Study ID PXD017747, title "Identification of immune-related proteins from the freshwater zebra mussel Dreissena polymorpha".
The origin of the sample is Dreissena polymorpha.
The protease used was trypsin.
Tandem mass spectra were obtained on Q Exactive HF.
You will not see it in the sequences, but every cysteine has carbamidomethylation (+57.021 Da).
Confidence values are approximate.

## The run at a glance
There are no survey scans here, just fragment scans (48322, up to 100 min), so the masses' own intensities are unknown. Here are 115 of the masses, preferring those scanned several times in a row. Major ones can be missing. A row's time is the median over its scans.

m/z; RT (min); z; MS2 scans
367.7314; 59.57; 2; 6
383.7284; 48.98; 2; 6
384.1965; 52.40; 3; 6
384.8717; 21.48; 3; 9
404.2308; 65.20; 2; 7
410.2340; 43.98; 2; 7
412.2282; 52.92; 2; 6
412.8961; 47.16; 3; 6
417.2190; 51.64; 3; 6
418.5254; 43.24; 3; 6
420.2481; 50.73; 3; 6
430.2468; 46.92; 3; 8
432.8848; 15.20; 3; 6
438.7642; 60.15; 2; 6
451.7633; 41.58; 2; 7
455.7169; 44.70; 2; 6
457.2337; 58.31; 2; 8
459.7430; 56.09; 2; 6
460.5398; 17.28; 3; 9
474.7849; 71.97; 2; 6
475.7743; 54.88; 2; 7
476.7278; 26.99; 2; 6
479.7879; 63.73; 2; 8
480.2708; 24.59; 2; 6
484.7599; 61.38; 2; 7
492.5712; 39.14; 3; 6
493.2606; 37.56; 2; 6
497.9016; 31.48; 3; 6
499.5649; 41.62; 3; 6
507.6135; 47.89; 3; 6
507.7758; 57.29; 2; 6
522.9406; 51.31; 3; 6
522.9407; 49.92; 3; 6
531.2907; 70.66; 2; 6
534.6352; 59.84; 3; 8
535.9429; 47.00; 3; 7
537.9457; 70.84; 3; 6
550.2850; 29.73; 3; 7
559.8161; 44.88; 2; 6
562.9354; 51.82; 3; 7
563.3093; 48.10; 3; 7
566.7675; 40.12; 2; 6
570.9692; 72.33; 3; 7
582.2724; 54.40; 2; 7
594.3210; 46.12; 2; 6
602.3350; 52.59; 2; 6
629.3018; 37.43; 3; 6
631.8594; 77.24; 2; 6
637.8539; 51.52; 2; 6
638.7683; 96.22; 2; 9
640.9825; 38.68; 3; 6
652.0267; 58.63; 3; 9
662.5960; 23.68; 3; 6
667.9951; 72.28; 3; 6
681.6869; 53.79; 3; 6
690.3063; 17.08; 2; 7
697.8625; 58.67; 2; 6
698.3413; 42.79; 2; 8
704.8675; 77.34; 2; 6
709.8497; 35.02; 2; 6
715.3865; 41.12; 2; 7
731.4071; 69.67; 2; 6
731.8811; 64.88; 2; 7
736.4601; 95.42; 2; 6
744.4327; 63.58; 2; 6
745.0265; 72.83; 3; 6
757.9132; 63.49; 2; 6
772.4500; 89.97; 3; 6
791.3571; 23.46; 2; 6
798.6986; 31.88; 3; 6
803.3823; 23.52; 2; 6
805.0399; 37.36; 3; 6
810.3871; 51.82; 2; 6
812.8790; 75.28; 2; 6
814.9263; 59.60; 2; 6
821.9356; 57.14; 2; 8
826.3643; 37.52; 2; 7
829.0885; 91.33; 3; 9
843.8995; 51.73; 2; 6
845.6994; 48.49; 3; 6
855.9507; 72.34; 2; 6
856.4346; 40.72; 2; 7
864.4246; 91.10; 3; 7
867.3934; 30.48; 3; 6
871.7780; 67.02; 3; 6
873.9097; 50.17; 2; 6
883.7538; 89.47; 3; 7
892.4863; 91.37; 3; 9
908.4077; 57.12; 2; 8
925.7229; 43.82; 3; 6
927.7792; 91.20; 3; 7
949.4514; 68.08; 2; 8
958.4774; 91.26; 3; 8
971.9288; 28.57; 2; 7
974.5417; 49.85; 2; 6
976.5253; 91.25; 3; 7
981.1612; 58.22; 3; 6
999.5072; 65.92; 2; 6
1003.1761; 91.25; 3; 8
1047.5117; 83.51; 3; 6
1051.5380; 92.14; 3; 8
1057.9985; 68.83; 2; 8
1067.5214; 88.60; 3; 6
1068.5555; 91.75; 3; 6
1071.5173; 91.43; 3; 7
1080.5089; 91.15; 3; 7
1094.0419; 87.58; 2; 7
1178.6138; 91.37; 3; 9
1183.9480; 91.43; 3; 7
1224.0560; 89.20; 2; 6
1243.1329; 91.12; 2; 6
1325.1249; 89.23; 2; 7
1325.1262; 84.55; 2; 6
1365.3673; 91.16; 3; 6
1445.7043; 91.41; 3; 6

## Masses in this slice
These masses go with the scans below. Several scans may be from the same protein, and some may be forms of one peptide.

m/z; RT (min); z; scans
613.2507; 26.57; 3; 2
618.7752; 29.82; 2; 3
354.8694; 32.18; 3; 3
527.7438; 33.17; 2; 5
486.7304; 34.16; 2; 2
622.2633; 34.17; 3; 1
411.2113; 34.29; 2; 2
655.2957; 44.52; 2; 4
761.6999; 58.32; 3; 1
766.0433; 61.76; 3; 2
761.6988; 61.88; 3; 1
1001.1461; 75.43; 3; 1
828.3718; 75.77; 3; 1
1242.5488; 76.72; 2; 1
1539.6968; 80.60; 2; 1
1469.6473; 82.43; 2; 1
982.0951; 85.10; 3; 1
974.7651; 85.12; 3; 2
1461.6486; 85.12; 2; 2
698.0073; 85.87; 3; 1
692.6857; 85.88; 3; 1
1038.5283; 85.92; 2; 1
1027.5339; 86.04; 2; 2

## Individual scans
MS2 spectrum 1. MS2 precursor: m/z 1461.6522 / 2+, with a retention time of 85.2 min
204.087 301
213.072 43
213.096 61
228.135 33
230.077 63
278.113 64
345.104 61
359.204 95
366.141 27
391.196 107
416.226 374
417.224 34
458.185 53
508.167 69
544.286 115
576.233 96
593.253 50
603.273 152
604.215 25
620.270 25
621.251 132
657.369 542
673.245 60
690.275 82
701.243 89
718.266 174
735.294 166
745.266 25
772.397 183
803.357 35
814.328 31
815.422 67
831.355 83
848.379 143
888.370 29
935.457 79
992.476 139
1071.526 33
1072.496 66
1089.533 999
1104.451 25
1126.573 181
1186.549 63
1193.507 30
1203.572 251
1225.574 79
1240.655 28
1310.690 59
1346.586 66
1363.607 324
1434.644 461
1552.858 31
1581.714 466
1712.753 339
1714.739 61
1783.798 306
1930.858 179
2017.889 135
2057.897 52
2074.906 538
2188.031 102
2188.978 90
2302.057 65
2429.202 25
Interpreted peaks: 359.20 -> y3; 416.23 -> y4; 544.29 -> y5; 657.37 -> y6; 772.40 -> y7; 935.46 -> y8; 992.48 -> y9; 1089.53 -> y10; 1203.57 -> y11; 1363.61 -> y12; 1434.64 -> y13; 1581.71 -> y14; 1712.75 -> y15; 1783.80 -> y16; 1930.86 -> y17; 2017.89 -> y18; 2074.91 -> y19; 2302.06 -> y21; 458.19 -> b4; 621.25 -> b5; 735.29 -> b6; 848.38 -> b7; 1071.53 -> y10-H2O; 1186.55 -> y11-NH3; 1346.59 -> y12-NH3; 2057.90 -> y19-NH3; 718.27 -> b6-NH3; 831.36 -> b7-NH3; 888.37 -> b8-NH3; 1193.51 -> b11-NH3; 593.25 -> a5; 228.14 -> NI internal; 230.08 -> DN internal; 278.11 -> NY internal; 345.10 -> DDN internal; 391.20 -> YNI internal; 508.17 -> DDNY internal
Candidate: LDDNYNIGSFAMFACNPGYDLQGPSR [0.99]

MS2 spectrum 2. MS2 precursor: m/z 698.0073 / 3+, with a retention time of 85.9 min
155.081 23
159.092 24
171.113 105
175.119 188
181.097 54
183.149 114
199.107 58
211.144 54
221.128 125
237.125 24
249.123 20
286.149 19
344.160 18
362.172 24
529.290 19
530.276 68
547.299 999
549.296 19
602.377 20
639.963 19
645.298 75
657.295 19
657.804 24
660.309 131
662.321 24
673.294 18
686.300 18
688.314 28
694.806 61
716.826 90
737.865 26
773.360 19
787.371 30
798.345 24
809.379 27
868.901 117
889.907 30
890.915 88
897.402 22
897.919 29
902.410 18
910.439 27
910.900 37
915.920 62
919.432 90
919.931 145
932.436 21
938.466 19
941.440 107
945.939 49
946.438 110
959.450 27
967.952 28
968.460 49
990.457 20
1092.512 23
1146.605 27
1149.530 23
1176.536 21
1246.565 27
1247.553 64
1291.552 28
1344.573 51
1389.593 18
Interpreted peaks: nothing assigned
Candidate: unidentified

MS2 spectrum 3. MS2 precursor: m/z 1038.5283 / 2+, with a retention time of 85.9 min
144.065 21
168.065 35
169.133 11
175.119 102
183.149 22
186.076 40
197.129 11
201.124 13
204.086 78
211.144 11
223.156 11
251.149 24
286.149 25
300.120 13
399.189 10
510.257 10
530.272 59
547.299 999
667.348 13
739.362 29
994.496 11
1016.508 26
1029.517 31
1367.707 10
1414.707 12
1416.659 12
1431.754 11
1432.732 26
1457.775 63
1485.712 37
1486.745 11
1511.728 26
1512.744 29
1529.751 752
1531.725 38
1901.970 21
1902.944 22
Interpreted peaks: 175.12 -> y1; 547.30 -> y4; 211.14 -> b2; 739.36 -> b6; 1529.75 -> b13; 286.15 -> y2-NH3; 530.27 -> y4-NH3; 1511.73 -> b13-H2O; 183.15 -> a2; 1029.52 -> parent-H2O(2+)
Candidate: IPTYLEQGLTLYDPFQR + a sodium ion in place of a proton (+21.982 Da) (site open) [0.40]

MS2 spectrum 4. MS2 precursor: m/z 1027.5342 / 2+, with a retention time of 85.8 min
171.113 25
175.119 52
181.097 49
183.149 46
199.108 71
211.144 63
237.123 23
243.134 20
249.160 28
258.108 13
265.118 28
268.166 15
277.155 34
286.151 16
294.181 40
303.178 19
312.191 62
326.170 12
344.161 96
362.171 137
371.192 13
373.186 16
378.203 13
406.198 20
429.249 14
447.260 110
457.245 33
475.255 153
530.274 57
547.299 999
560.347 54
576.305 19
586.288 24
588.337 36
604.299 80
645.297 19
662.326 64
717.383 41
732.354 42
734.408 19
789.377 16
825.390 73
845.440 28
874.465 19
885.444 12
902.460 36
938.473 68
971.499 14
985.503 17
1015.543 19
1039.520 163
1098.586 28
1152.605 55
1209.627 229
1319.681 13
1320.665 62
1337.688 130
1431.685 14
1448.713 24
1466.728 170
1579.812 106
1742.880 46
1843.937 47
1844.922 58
Interpreted peaks: 175.12 -> y1; 303.18 -> y2; 547.30 -> y4; 662.33 -> y5; 825.39 -> y6; 938.47 -> y7; 1039.52 -> y8; 1152.61 -> y9; 1209.63 -> y10; 1337.69 -> y11; 1466.73 -> y12; 1579.81 -> y13; 1742.88 -> y14; 1843.94 -> y15; 211.14 -> b2; 312.19 -> b3; 475.26 -> b4; 588.34 -> b5; 717.38 -> b6; 845.44 -> b7; 902.46 -> b8; 1015.54 -> b9; 286.15 -> y2-NH3; 530.27 -> y4-NH3; 645.30 -> y5-NH3; 1319.68 -> y11-H2O; 1320.67 -> y11-NH3; 1448.71 -> y12-H2O; 294.18 -> b3-H2O; 457.25 -> b4-H2O; 1098.59 -> b10-H2O; 183.15 -> a2; 447.26 -> a4; 560.35 -> a5; 874.47 -> a8; 171.11 -> GL internal; 181.10 -> PT-H2O internal; 199.11 -> PT internal; 237.12 -> TY-CO internal; 243.13 -> LE internal; 249.16 -> YL-CO internal; 258.11 -> EQ internal; 265.12 -> TY internal; 277.16 -> YL internal; 344.16 -> PTY-H2O internal; 362.17 -> PTY internal; 371.19 -> LEQ internal; 373.19 -> PFQ internal; 378.20 -> TYL internal; 406.20 -> YLE internal; 604.30 -> PTYLE internal; 732.35 -> PTYLEQ internal
Candidate: IPTYLEQGLTLYDPFQR [0.99]

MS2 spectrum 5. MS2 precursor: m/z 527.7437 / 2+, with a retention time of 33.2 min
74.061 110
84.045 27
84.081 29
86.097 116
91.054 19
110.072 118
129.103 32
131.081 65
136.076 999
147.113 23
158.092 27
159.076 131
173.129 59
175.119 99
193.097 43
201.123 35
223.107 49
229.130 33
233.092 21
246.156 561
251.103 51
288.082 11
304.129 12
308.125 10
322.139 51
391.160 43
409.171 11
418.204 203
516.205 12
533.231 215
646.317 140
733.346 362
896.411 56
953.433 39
Interpreted peaks: 175.12 -> y1; 246.16 -> y2; 418.20 -> y4; 533.23 -> y5; 646.32 -> y6; 733.35 -> y7; 896.41 -> y8; 953.43 -> y9; 159.08 -> b2; 322.14 -> b3; 409.17 -> b4; 158.09 -> y1-NH3; 229.13 -> y2-NH3; 516.21 -> y5-NH3; 304.13 -> b3-H2O; 391.16 -> b4-H2O; 74.06 -> a1; 131.08 -> a2; 173.13 -> SI-CO internal; 201.12 -> SI internal; 223.11 -> YS-CO internal; 233.09 -> YS-H2O internal; 251.10 -> YS internal; 288.08 -> DGD internal; 308.13 -> GYS internal; 86.10 -> L/I immonium; 136.08 -> Y immonium
Candidate: TGYSIDGDAR [0.99]

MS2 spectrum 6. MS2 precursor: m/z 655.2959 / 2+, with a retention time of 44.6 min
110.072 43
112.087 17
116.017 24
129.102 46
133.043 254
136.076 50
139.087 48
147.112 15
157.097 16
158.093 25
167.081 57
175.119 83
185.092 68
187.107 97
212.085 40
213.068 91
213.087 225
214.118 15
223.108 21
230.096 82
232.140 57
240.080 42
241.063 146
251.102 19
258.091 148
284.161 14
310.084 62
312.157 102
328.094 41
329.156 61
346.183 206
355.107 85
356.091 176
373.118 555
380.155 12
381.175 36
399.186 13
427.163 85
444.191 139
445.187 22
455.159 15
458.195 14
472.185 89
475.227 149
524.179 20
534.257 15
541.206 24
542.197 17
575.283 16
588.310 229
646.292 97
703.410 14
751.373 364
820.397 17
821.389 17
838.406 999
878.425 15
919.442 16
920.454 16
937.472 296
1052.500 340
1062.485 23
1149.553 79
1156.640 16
Interpreted peaks: 175.12 -> y1; 232.14 -> y2; 346.18 -> y3; 475.23 -> y4; 588.31 -> y5; 751.37 -> y6; 838.41 -> y7; 937.47 -> y8; 1052.50 -> y9; 1149.55 -> y10; 575.28 -> y10(2+); 258.09 -> b2; 373.12 -> b3; 472.19 -> b4; 158.09 -> y1-NH3; 329.16 -> y3-NH3; 458.20 -> y4-NH3; 820.40 -> y7-H2O; 920.45 -> y8-NH3; 240.08 -> b2-H2O; 355.11 -> b3-H2O; 541.21 -> b5-H2O; 133.04 -> a1; 230.10 -> a2; 444.19 -> a4; 646.29 -> parent-H2O(2+); 185.09 -> PD-CO internal; 187.11 -> VS internal; 213.09 -> PD internal; 223.11 -> SY-CO internal; 251.10 -> SY internal; 312.16 -> PDV internal; 399.19 -> PDVS internal; 112.09 -> R-NH3 immonium; 136.08 -> Y immonium
Candidate: CPDVSYIENGR [0.99]

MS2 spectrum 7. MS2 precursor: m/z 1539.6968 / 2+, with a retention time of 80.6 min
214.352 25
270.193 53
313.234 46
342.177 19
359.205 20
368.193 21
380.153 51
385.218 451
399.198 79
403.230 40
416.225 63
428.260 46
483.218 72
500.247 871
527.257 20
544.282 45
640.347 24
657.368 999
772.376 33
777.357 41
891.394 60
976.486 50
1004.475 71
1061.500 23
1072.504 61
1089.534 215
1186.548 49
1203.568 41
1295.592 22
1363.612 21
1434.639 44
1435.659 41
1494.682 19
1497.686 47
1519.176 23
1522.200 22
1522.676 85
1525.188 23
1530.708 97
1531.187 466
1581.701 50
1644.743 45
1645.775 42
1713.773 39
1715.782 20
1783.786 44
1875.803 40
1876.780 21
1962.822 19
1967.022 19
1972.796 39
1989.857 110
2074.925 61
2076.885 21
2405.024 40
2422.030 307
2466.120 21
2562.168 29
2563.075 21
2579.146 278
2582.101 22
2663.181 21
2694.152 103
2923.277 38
Against scan 1, this peptide measures about 156.09 Da heavier. The peaks in common include that scan's y6, y10, y11, y12, y13, y14, y16 and y19. Shifted by that mass: that scan's b5 to 777.36 (b6 here), b6 to 891.39 (b7 here), b7 to 1004.48 (b8 here).
Interpreted peaks: 359.21 -> y3; 416.23 -> y4; 544.28 -> y5; 657.37 -> y6; 1089.53 -> y10; 1203.57 -> y11; 1363.61 -> y12; 1434.64 -> y13; 1581.70 -> y14; 1783.79 -> y16; 2074.93 -> y19; 2579.15 -> y23; 2694.15 -> y24; 270.19 -> b2; 385.22 -> b3; 500.25 -> b4; 777.36 -> b6; 891.39 -> b7; 1004.48 -> b8; 1061.50 -> b9; 1295.59 -> b11; 1497.69 -> b13; 1644.74 -> b14; 1715.78 -> b15; 1875.80 -> b16; 1989.86 -> b17; 2422.03 -> b21; 2663.18 -> b23; 342.18 -> y3-NH3; 399.20 -> y4-NH3; 527.26 -> y5-NH3; 640.35 -> y6-NH3; 1072.50 -> y10-NH3; 1186.55 -> y11-NH3; 368.19 -> b3-NH3; 483.22 -> b4-NH3; 1972.80 -> b17-NH3; 2405.02 -> b21-NH3; 976.49 -> a8; 1530.71 -> parent-H2O(2+); 1531.19 -> parent-NH3(2+)
Candidate: RLDDNYNIGSFAMFACNPGYDLQGPSR [0.99]

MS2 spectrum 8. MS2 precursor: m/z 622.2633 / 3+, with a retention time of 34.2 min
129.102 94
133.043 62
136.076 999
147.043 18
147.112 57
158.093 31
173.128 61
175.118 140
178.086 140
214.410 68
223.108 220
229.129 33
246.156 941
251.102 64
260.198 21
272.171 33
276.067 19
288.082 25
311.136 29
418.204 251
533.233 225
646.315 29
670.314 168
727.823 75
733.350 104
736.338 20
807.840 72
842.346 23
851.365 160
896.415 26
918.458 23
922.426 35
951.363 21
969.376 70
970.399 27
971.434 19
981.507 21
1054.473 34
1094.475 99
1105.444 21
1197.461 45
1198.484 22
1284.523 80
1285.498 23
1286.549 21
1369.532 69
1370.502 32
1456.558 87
Relative to scan 5, the neutral mass is about 810.30 Da heavier. The peaks in common include that scan's y1, y2, y4, y5, y6, y7 and y8. Shifted by that mass: scan 5's b2 to 969.38 (b8 here).
Interpreted peaks: 175.12 -> y1; 246.16 -> y2; 418.20 -> y4; 533.23 -> y5; 646.32 -> y6; 733.35 -> y7; 896.42 -> y8; 1054.47 -> y10; 670.31 -> y12(2+); 727.82 -> y13(2+); 807.84 -> y14(2+); 851.37 -> y15(2+); 251.10 -> b2; 969.38 -> b8; 158.09 -> y1-NH3; 229.13 -> y2-NH3; 842.35 -> y15-H2O(2+); 951.36 -> b8-H2O; 223.11 -> a2; 276.07 -> CD internal; 288.08 -> DGD internal; 133.04 -> C(cam) immonium; 136.08 -> Y immonium
Candidate: YSCDERTGYSIDGDAR [0.99]

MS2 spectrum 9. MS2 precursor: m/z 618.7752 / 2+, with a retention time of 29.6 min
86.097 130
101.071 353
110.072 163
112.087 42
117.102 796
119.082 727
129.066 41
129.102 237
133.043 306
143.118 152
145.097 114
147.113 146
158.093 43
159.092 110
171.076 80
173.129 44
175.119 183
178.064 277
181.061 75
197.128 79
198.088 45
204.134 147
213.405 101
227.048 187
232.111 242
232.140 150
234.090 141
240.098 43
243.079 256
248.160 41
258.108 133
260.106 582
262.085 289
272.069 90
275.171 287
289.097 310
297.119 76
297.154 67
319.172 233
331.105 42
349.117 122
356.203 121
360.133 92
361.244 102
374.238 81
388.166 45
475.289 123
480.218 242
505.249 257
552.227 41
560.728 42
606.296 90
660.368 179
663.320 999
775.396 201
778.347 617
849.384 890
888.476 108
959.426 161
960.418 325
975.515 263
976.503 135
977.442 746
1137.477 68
Interpreted peaks: 175.12 -> y1; 232.14 -> y2; 319.17 -> y3; 505.25 -> y4; 606.30 -> y5; 663.32 -> y6; 778.35 -> y7; 849.38 -> y8; 977.44 -> y9; 1137.48 -> y10; 260.11 -> b2; 388.17 -> b3; 158.09 -> y1-NH3; 959.43 -> y9-H2O; 960.42 -> y9-NH3; 480.22 -> y9-H2O(2+); 560.73 -> y10-NH3(2+); 232.11 -> a2; 289.10 -> CQ internal; 360.13 -> CQA internal; 101.07 -> Q immonium; 112.09 -> R-NH3 immonium; 133.04 -> C(cam) immonium; 159.09 -> W immonium
Candidate: VCQADGTWSGR [0.99]

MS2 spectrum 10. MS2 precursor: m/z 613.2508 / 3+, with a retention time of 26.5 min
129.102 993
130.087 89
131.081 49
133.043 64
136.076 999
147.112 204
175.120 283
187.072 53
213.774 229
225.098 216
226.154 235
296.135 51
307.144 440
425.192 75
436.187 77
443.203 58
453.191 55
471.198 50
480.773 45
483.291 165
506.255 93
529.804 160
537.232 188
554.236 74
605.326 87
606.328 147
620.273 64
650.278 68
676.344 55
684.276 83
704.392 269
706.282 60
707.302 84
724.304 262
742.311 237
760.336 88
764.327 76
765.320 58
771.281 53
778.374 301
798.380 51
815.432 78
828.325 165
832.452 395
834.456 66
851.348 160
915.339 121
Interpreted peaks: 147.11 -> y1; 307.14 -> y2; 436.19 -> y3; 537.23 -> y4; 684.28 -> y5; 828.33 -> y7; 915.34 -> y8; 187.07 -> b2; 471.20 -> b4; 760.34 -> b7; 129.10 -> y1-H2O; 130.09 -> y1-NH3; 620.27 -> y5-CH4SO; 707.30 -> y6-CH4SO; 764.33 -> y7-CH4SO; 453.19 -> b4-H2O; 554.24 -> b5-H2O; 742.31 -> b7-H2O; 443.20 -> a4; 133.04 -> C(cam) immonium; 136.08 -> Y immonium
Candidate: EGFHTTSYSGSM(+15.99)TECK [0.99]

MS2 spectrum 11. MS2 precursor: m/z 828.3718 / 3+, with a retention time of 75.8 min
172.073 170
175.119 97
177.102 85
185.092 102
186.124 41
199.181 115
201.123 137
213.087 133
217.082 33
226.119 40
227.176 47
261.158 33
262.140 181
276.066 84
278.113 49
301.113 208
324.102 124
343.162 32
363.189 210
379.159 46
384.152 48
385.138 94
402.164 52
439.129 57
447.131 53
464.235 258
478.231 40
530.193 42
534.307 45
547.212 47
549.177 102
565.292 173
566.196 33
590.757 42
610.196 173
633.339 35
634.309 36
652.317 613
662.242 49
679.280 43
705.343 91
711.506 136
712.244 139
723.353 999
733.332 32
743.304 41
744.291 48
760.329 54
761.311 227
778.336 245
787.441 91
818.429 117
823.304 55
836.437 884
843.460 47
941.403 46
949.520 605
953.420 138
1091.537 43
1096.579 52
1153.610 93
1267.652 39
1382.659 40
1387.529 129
Interpreted peaks: 262.14 -> y2; 363.19 -> y3; 464.24 -> y4; 565.29 -> y5; 652.32 -> y6; 723.35 -> y7; 836.44 -> y8; 949.52 -> y9; 1096.58 -> y10; 1153.61 -> y11; 1267.65 -> y12; 1382.66 -> y13; 172.07 -> b2; 301.11 -> b3; 402.16 -> b4; 679.28 -> b6; 778.34 -> b7; 941.40 -> b8; 1387.53 -> b12; 634.31 -> y6-H2O; 705.34 -> y7-H2O; 818.43 -> y8-H2O; 384.15 -> b4-H2O; 385.14 -> b4-NH3; 547.21 -> b5-H2O; 662.24 -> b6-NH3; 760.33 -> b7-H2O; 761.31 -> b7-NH3; 199.18 -> LL-CO internal; 217.08 -> TD internal; 227.18 -> LL internal; 261.16 -> FL internal; 276.07 -> CD internal; 278.11 -> YN internal; 324.10 -> YC internal; 379.16 -> TYN internal; 439.13 -> YCD internal; 447.13 -> CDNG internal; 478.23 -> TYNV internal
Candidate: NGETYNVYCDNGFLLASTTTDK [0.99]

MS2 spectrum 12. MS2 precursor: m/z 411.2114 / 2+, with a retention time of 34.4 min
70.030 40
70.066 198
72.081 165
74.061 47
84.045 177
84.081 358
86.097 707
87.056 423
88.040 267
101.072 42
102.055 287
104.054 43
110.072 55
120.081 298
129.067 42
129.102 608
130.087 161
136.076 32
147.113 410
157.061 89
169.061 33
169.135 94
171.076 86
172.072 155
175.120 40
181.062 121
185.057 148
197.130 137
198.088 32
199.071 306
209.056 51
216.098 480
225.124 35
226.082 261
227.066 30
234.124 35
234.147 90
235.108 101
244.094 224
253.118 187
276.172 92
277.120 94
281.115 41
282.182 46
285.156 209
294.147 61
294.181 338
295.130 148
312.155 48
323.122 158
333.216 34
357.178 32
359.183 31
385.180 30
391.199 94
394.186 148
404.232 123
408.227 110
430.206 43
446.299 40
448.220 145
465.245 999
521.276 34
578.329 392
Interpreted peaks: 147.11 -> y1; 294.18 -> y2; 408.23 -> y3; 465.25 -> y4; 578.33 -> y5; 244.09 -> b2; 357.18 -> b3; 129.10 -> y1-H2O; 130.09 -> y1-NH3; 276.17 -> y2-H2O; 391.20 -> y3-NH3; 448.22 -> y4-NH3; 226.08 -> b2-H2O; 227.07 -> b2-NH3; 87.06 -> a1; 216.10 -> a2; 172.07 -> GN internal; 285.16 -> LGN internal; 84.05 -> E-H2O immonium; 84.08 -> K-NH3 immonium; 86.10 -> L/I immonium; 102.06 -> E immonium; 120.08 -> F immonium
Candidate: NELGNFK [0.95]

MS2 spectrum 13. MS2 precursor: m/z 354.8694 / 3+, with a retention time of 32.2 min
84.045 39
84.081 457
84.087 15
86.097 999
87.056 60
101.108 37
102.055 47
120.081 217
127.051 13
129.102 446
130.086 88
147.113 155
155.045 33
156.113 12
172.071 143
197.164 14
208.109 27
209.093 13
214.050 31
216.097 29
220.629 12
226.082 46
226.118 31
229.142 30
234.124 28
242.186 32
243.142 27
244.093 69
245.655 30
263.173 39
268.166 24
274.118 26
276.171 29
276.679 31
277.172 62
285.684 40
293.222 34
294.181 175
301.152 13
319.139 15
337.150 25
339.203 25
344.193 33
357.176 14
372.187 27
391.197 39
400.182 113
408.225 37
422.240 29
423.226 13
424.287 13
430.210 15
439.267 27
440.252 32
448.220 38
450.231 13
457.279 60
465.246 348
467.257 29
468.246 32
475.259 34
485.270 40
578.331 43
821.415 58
Against scan 12, this peptide measures about 241.18 Da heavier. Shared peaks include that scan's y1, y2, y3, y4 and y5. Moved by the same mass: that scan's b2 to 485.27 (b4 here).
Interpreted peaks: 147.11 -> y1; 294.18 -> y2; 408.23 -> y3; 465.25 -> y4; 578.33 -> y5; 821.42 -> y7; 475.26 -> y8(2+); 242.19 -> b2; 485.27 -> b4; 243.14 -> b4(2+); 129.10 -> y1-H2O; 130.09 -> y1-NH3; 276.17 -> y2-H2O; 391.20 -> y3-NH3; 448.22 -> y4-NH3; 339.20 -> b3-NH3; 467.26 -> b4-H2O; 468.25 -> b4-NH3; 450.23 -> b8-NH3(2+); 457.28 -> a4; 172.07 -> GN internal; 216.10 -> NE-CO internal; 226.08 -> NE-H2O internal; 244.09 -> NE internal; 319.14 -> GNF internal; 357.18 -> NEL internal; 372.19 -> KNE internal; 84.05 -> E-H2O immonium; 84.08 -> K-NH3 immonium; 86.10 -> L/I immonium; 87.06 -> N immonium; 101.11 -> K immonium; 102.06 -> E immonium; 120.08 -> F immonium
Candidate: IKNELGNFK [0.99]

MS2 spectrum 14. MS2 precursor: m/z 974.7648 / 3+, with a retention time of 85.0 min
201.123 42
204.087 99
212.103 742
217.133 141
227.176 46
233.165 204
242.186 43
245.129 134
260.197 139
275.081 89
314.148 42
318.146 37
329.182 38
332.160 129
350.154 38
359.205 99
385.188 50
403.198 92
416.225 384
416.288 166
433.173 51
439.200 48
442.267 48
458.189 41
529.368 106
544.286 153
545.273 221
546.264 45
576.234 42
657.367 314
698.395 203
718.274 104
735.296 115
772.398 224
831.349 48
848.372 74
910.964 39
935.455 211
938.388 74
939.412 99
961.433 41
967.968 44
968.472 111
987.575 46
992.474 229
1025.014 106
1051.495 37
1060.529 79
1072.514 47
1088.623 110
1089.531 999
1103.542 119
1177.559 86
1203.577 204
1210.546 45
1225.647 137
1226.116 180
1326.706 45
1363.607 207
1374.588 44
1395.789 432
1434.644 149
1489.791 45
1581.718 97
The same neutral mass as scan 1, in a different charge state and at about the same time. Shared peaks include scan 1's y7, y8, y9, y10, y11, y12, y13 and y14.
Interpreted peaks: 359.21 -> y3; 416.23 -> y4; 544.29 -> y5; 657.37 -> y6; 329.18 -> y6(2+); 772.40 -> y7; 935.46 -> y8; 992.47 -> y9; 1089.53 -> y10; 545.27 -> y10(2+); 1203.58 -> y11; 1363.61 -> y12; 1434.64 -> y13; 1581.72 -> y14; 458.19 -> b4; 735.30 -> b6; 848.37 -> b7; 1210.55 -> b11; 245.13 -> y2-NH3; 1072.51 -> y10-NH3; 718.27 -> b6-NH3; 831.35 -> b7-NH3; 201.12 -> a2; 212.10 -> NP internal; 275.08 -> CN internal; 318.15 -> PGY internal; 350.15 -> FAM internal; 433.17 -> PGYD internal
Candidate: LDDNYNIGSFAMFACNPGYDLQGPSR [0.99]

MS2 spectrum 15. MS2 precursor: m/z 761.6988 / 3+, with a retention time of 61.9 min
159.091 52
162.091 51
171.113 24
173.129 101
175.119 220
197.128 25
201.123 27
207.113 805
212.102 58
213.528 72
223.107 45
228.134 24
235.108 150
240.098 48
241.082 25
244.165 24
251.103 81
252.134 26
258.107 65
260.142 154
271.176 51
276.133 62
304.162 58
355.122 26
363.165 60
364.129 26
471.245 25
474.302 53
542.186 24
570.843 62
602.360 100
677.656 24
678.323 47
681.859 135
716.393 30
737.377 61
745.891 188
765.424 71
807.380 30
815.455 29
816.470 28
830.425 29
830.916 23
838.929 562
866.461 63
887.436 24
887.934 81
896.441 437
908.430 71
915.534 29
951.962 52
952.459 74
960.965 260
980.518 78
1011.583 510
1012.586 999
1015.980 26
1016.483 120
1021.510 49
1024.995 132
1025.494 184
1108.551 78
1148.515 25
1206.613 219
Interpreted peaks: 175.12 -> y1; 474.30 -> y4; 602.36 -> y5; 765.42 -> y6; 866.46 -> y7; 980.52 -> y8; 1206.61 -> y10; 681.86 -> y11(2+); 745.89 -> y12(2+); 838.93 -> y13(2+); 896.44 -> y14(2+); 960.97 -> y15(2+); 1025.00 -> y16(2+); 235.11 -> b2; 363.17 -> b3; 271.18 -> y2-NH3; 737.38 -> y12-NH3(2+); 830.43 -> y13-NH3(2+); 887.44 -> y14-H2O(2+); 887.93 -> y14-NH3(2+); 951.96 -> y15-H2O(2+); 952.46 -> y15-NH3(2+); 1015.98 -> y16-H2O(2+); 1016.48 -> y16-NH3(2+); 207.11 -> a2; 240.10 -> QE-H2O internal; 258.11 -> QE internal; 276.13 -> FQ internal; 471.25 -> WQR internal; 159.09 -> W immonium; 1025.49 -> y16(2+) isotope
Candidate: SFQEN(+0.98)WQRPENTYQSVIR [0.99]

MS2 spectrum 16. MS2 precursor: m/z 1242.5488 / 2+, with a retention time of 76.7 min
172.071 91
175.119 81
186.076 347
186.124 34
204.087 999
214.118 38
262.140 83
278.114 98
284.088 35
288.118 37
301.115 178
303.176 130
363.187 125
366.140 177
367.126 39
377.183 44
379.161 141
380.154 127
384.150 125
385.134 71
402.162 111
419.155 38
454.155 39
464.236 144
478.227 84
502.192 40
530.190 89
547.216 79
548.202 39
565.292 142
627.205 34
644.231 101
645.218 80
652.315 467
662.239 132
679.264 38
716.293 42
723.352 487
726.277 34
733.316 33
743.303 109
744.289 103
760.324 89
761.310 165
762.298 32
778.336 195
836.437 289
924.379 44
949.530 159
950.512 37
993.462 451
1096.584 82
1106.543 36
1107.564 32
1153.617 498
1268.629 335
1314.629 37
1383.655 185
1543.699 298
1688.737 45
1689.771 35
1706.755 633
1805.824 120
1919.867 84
Against scan 11, the neutral mass is about 0.99 Da heavier. Shared peaks include that scan's y3, y4, y6, y7, y8, y9, y10 and y11. Shifted by that mass: that scan's y12 to 1268.63, y13 to 1383.66.
Interpreted peaks: 262.14 -> y2; 363.19 -> y3; 464.24 -> y4; 652.32 -> y6; 723.35 -> y7; 836.44 -> y8; 949.53 -> y9; 1096.58 -> y10; 1153.62 -> y11; 1268.63 -> y12; 1383.66 -> y13; 1543.70 -> y14; 1706.76 -> y15; 1805.82 -> y16; 1919.87 -> y17; 172.07 -> b2; 301.12 -> b3; 402.16 -> b4; 679.26 -> b6; 778.34 -> b7; 1688.74 -> y15-H2O; 284.09 -> b3-NH3; 384.15 -> b4-H2O; 385.13 -> b4-NH3; 547.22 -> b5-H2O; 548.20 -> b5-NH3; 662.24 -> b6-NH3; 760.32 -> b7-H2O; 761.31 -> b7-NH3; 924.38 -> b8-NH3; 186.12 -> NV-CO internal; 214.12 -> NV internal; 278.11 -> YN internal; 288.12 -> GET internal; 377.18 -> YNV internal; 379.16 -> TYN internal; 478.23 -> TYNV internal
Candidate: NGETYNVYCDN(+0.98)GFLLASTTTDK [0.99]

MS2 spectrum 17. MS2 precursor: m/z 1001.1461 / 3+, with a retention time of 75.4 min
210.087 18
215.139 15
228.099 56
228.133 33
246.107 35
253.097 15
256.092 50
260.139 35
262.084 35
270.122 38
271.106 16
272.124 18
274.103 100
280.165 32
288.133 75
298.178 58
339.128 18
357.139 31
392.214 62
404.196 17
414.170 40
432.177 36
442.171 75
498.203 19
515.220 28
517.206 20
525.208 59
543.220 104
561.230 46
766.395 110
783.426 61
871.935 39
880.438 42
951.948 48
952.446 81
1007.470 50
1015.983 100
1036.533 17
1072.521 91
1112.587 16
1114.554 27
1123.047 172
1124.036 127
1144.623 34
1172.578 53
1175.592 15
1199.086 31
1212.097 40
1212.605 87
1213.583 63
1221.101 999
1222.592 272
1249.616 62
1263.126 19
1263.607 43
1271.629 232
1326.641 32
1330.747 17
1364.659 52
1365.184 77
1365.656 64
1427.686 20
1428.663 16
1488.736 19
Interpreted peaks: 783.43 -> y7; 392.21 -> y7(2+); 871.94 -> y16(2+); 951.95 -> y17(2+); 1015.98 -> y18(2+); 1072.52 -> y19(2+); 1123.05 -> y20(2+); 1172.58 -> y21(2+); 1221.10 -> y22(2+); 1271.63 -> y23(2+); 1364.66 -> y24(2+); 274.10 -> b3; 561.23 -> b5; 766.40 -> y7-NH3; 880.44 -> y8-NH3; 1007.47 -> y18-NH3(2+); 1212.10 -> y22-H2O(2+); 1263.13 -> y23-NH3(2+); 256.09 -> b3-H2O; 442.17 -> b4-H2O; 543.22 -> b5-H2O; 246.11 -> a3; 215.14 -> TL internal; 228.13 -> LN internal; 260.14 -> TW-CO internal; 262.08 -> CT internal; 270.12 -> TW-H2O internal; 280.17 -> TPV-H2O internal; 288.13 -> TW internal; 298.18 -> TPV internal; 952.45 -> y17(2+) isotope; 1212.61 -> y22-H2O(2+) isotope
Candidate: DGTWTPVTLQCTELTCGALNPPSNGRR [0.90]

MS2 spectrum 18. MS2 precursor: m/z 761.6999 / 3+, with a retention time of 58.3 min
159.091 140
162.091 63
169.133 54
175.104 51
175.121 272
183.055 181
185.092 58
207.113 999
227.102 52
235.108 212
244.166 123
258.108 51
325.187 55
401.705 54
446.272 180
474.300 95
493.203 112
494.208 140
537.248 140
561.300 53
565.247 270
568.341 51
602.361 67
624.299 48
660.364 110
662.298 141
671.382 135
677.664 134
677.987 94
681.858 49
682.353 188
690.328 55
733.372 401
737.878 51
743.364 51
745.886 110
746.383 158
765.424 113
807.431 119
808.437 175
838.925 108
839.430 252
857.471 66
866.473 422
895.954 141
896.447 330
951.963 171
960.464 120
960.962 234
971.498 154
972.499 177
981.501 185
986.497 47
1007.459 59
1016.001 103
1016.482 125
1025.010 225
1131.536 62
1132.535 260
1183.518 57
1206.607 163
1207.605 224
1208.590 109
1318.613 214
Same precursor as scan 15, but 4 min earlier. A modification may sit on another residue here, which would move the fragments between the two sites. Recurring here: scan 15's y1, y4, y5, y6, y7, y14(2+), y15(2+) and y16(2+).
Interpreted peaks: 175.12 -> y1; 474.30 -> y4; 602.36 -> y5; 765.42 -> y6; 866.47 -> y7; 981.50 -> y8; 1207.61 -> y10; 682.35 -> y11(2+); 746.38 -> y12(2+); 839.43 -> y13(2+); 896.45 -> y14(2+); 960.96 -> y15(2+); 1025.01 -> y16(2+); 235.11 -> b2; 737.88 -> y12-NH3(2+); 951.96 -> y15-H2O(2+); 1016.00 -> y16-H2O(2+); 1016.48 -> y16-NH3(2+); 207.11 -> a2; 227.10 -> PE internal; 258.11 -> QE internal; 159.09 -> W immonium
Candidate: SFQENWQRPEN(+0.98)TYQSVIR [0.95]

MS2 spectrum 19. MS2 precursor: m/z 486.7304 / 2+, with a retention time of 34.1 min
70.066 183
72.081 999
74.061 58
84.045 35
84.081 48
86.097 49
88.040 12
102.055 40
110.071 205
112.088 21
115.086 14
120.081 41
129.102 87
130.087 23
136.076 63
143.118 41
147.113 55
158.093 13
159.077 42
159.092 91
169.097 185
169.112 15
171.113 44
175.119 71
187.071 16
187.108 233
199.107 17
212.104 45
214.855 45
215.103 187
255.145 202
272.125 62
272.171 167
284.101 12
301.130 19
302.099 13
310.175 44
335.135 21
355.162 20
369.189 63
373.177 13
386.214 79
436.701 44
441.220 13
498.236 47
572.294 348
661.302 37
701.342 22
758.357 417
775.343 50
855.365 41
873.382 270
Interpreted peaks: 175.12 -> y1; 272.17 -> y2; 386.21 -> y3; 572.29 -> y4; 701.34 -> y5; 758.36 -> y6; 873.38 -> y7; 215.10 -> b2; 272.13 -> b3; 158.09 -> y1-NH3; 255.15 -> y2-NH3; 369.19 -> y3-NH3; 855.37 -> y7-H2O; 187.11 -> a2; 159.08 -> GE-CO internal; 187.07 -> GE internal; 212.10 -> NP internal; 301.13 -> WN internal; 302.10 -> DGE internal; 70.07 -> P immonium; 72.08 -> V immonium; 84.05 -> E-H2O immonium; 88.04 -> D immonium; 102.06 -> E immonium; 112.09 -> R-NH3 immonium; 159.09 -> W immonium
Candidate: VDGEWNPR [0.99]
Probable co-eluting peptide: TPNYGMYK [z=2] - 147.11 -> y1; 199.11 -> b2; 310.18 -> y2; 441.22 -> y3; 498.24 -> y4; 661.30 -> y5; 775.34 -> y6

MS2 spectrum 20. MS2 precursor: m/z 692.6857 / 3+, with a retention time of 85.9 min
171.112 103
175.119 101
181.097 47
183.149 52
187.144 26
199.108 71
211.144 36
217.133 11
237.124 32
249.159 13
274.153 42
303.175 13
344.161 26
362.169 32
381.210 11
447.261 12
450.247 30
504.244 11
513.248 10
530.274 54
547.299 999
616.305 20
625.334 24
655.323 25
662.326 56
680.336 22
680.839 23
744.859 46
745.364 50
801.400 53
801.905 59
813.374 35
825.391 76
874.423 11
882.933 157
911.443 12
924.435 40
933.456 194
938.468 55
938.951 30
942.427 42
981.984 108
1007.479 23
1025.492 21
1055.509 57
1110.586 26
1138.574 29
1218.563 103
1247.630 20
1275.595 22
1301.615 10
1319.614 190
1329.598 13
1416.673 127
Interpreted peaks: nothing assigned
Candidate: unassigned

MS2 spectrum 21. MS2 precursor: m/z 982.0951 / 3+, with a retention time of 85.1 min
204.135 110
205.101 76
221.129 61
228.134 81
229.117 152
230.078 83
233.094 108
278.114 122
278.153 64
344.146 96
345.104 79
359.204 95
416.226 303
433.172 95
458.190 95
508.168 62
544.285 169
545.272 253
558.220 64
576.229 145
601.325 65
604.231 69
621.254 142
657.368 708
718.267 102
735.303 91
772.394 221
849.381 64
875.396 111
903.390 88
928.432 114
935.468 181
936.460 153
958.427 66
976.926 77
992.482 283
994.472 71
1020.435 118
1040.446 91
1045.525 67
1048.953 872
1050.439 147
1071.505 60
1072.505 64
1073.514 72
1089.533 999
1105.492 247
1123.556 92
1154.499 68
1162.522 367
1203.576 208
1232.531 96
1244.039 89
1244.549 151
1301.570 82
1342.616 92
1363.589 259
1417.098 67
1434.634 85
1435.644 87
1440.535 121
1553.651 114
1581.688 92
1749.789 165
Interpreted peaks: nothing assigned
Candidate: not identified

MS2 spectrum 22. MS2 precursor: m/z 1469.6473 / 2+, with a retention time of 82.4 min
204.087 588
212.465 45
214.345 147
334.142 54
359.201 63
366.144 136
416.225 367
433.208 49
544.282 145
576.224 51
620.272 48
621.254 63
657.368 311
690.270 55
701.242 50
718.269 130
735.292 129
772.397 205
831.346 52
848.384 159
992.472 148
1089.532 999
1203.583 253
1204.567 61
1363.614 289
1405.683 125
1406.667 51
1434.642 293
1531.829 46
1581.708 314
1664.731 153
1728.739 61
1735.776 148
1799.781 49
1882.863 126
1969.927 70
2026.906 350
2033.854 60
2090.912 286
Compared with scan 1, this peptide measures about 15.99 Da heavier. Recurring here: that scan's y6, y7, y9, y10, y11, y12, y13 and y14. Shifted by that mass: that scan's y15 to 1728.74, y16 to 1799.78, y18 to 2033.85, y19 to 2090.91.
Interpreted peaks: 359.20 -> y3; 416.23 -> y4; 544.28 -> y5; 657.37 -> y6; 772.40 -> y7; 992.47 -> y9; 1089.53 -> y10; 1203.58 -> y11; 1363.61 -> y12; 1434.64 -> y13; 1581.71 -> y14; 1728.74 -> y15; 1799.78 -> y16; 2033.85 -> y18; 2090.91 -> y19; 621.25 -> b5; 735.29 -> b6; 848.38 -> b7; 1735.78 -> y16-CH4SO; 1882.86 -> y17-CH4SO; 2026.91 -> y19-CH4SO; 718.27 -> b6-NH3; 831.35 -> b7-NH3
Candidate: LDDNYNIGSFAM(+15.99)FACNPGYDLQGPSR [0.99]

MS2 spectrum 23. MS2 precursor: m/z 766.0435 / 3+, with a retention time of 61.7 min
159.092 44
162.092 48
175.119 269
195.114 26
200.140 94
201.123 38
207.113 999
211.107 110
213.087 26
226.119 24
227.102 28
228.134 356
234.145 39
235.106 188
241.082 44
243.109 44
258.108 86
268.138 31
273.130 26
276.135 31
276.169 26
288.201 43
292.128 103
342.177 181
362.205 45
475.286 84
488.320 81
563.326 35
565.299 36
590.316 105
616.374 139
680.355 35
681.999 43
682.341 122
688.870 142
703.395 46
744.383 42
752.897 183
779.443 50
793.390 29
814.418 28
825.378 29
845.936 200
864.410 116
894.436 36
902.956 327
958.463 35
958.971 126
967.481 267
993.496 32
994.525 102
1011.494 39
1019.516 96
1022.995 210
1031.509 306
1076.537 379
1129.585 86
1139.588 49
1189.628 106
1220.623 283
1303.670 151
Interpreted peaks: nothing assigned
Candidate: not identified

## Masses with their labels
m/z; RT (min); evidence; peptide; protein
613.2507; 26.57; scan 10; EGFHTTSYSGSM(+15.99)TECK; Sushi, von Willebrand factor type A, EGF and pentraxin domain-containing protein 1 (A0A9D4J685)
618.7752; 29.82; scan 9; VCQADGTWSGR; Sushi, von Willebrand factor type A, EGF and pentraxin domain-containing protein 1 (A0A9D4J685)
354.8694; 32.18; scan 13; IKNELGNFK; Sushi, von Willebrand factor type A, EGF and pentraxin domain-containing protein 1 (A0A9D4J685)
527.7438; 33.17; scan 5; TGYSIDGDAR; Sushi, von Willebrand factor type A, EGF and pentraxin domain-containing protein 1 (A0A9D4J685)
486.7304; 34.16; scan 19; VDGEWNPR; Sushi, von Willebrand factor type A, EGF and pentraxin domain-containing protein 1 (A0A9D4J685)
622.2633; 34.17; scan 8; YSCDERTGYSIDGDAR; Sushi, von Willebrand factor type A, EGF and pentraxin domain-containing protein 1 (A0A9D4J685)
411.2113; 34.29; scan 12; NELGNFK; Sushi, von Willebrand factor type A, EGF and pentraxin domain-containing protein 1 (A0A9D4J685)
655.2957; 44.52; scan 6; CPDVSYIENGR; a variant or close relative of Sushi, von Willebrand factor type A, EGF and pentraxin domain-containing protein 1 (A0A9D4J685)
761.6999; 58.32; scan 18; SFQENWQRPEN(+0.98)TYQSVIR; Sushi, von Willebrand factor type A, EGF and pentraxin domain-containing protein 1 (A0A9D4J685)
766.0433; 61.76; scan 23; unknown; -
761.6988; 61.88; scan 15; SFQEN(+0.98)WQRPENTYQSVIR; Sushi, von Willebrand factor type A, EGF and pentraxin domain-containing protein 1 (A0A9D4J685)
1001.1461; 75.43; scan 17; DGTWTPVTLQCTELTCGALNPPSNGRR; Sushi, von Willebrand factor type A, EGF and pentraxin domain-containing protein 1 (A0A9D4J685)
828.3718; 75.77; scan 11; NGETYNVYCDNGFLLASTTTDK; Sushi, von Willebrand factor type A, EGF and pentraxin domain-containing protein 1 (A0A9D4J685)
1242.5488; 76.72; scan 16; NGETYNVYCDN(+0.98)GFLLASTTTDK; Sushi, von Willebrand factor type A, EGF and pentraxin domain-containing protein 1 (A0A9D4J685)
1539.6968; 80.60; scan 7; RLDDNYNIGSFAMFACNPGYDLQGPSR; Sushi, von Willebrand factor type A, EGF and pentraxin domain-containing protein 1 (A0A9D4J685)
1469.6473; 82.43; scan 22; LDDNYNIGSFAM(+15.99)FACNPGYDLQGPSR; Sushi, von Willebrand factor type A, EGF and pentraxin domain-containing protein 1 (A0A9D4J685)
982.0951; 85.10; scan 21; unknown; -
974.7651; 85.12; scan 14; LDDNYNIGSFAMFACNPGYDLQGPSR; Sushi, von Willebrand factor type A, EGF and pentraxin domain-containing protein 1 (A0A9D4J685)
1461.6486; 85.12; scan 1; LDDNYNIGSFAMFACNPGYDLQGPSR; Sushi, von Willebrand factor type A, EGF and pentraxin domain-containing protein 1 (A0A9D4J685)
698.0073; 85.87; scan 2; unknown; -
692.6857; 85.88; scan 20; unknown; -
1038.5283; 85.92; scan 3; IPTYLEQGLTLYDPFQR with a sodium ion in place of a proton (+21.982 Da); the site is not settled (only a guess); a variant or close relative of Sushi, von Willebrand factor type A, EGF and pentraxin domain-containing protein 1 (A0A9D4J685), if the peptide is right
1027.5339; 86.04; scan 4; IPTYLEQGLTLYDPFQR; a variant or close relative of Sushi, von Willebrand factor type A, EGF and pentraxin domain-containing protein 1 (A0A9D4J685)

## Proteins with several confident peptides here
- Scans 1, 4, 5, 6, 7, 8, 9, 10, 11, 12, 13, 14, 15, 16, 17, 18, 19 and 22: 14 peptides of Sushi, von Willebrand factor type A, EGF and pentraxin domain-containing protein 1 (DPMN_153624, A0A9D4J685) or of its close relatives. Scan 3 may belong here too.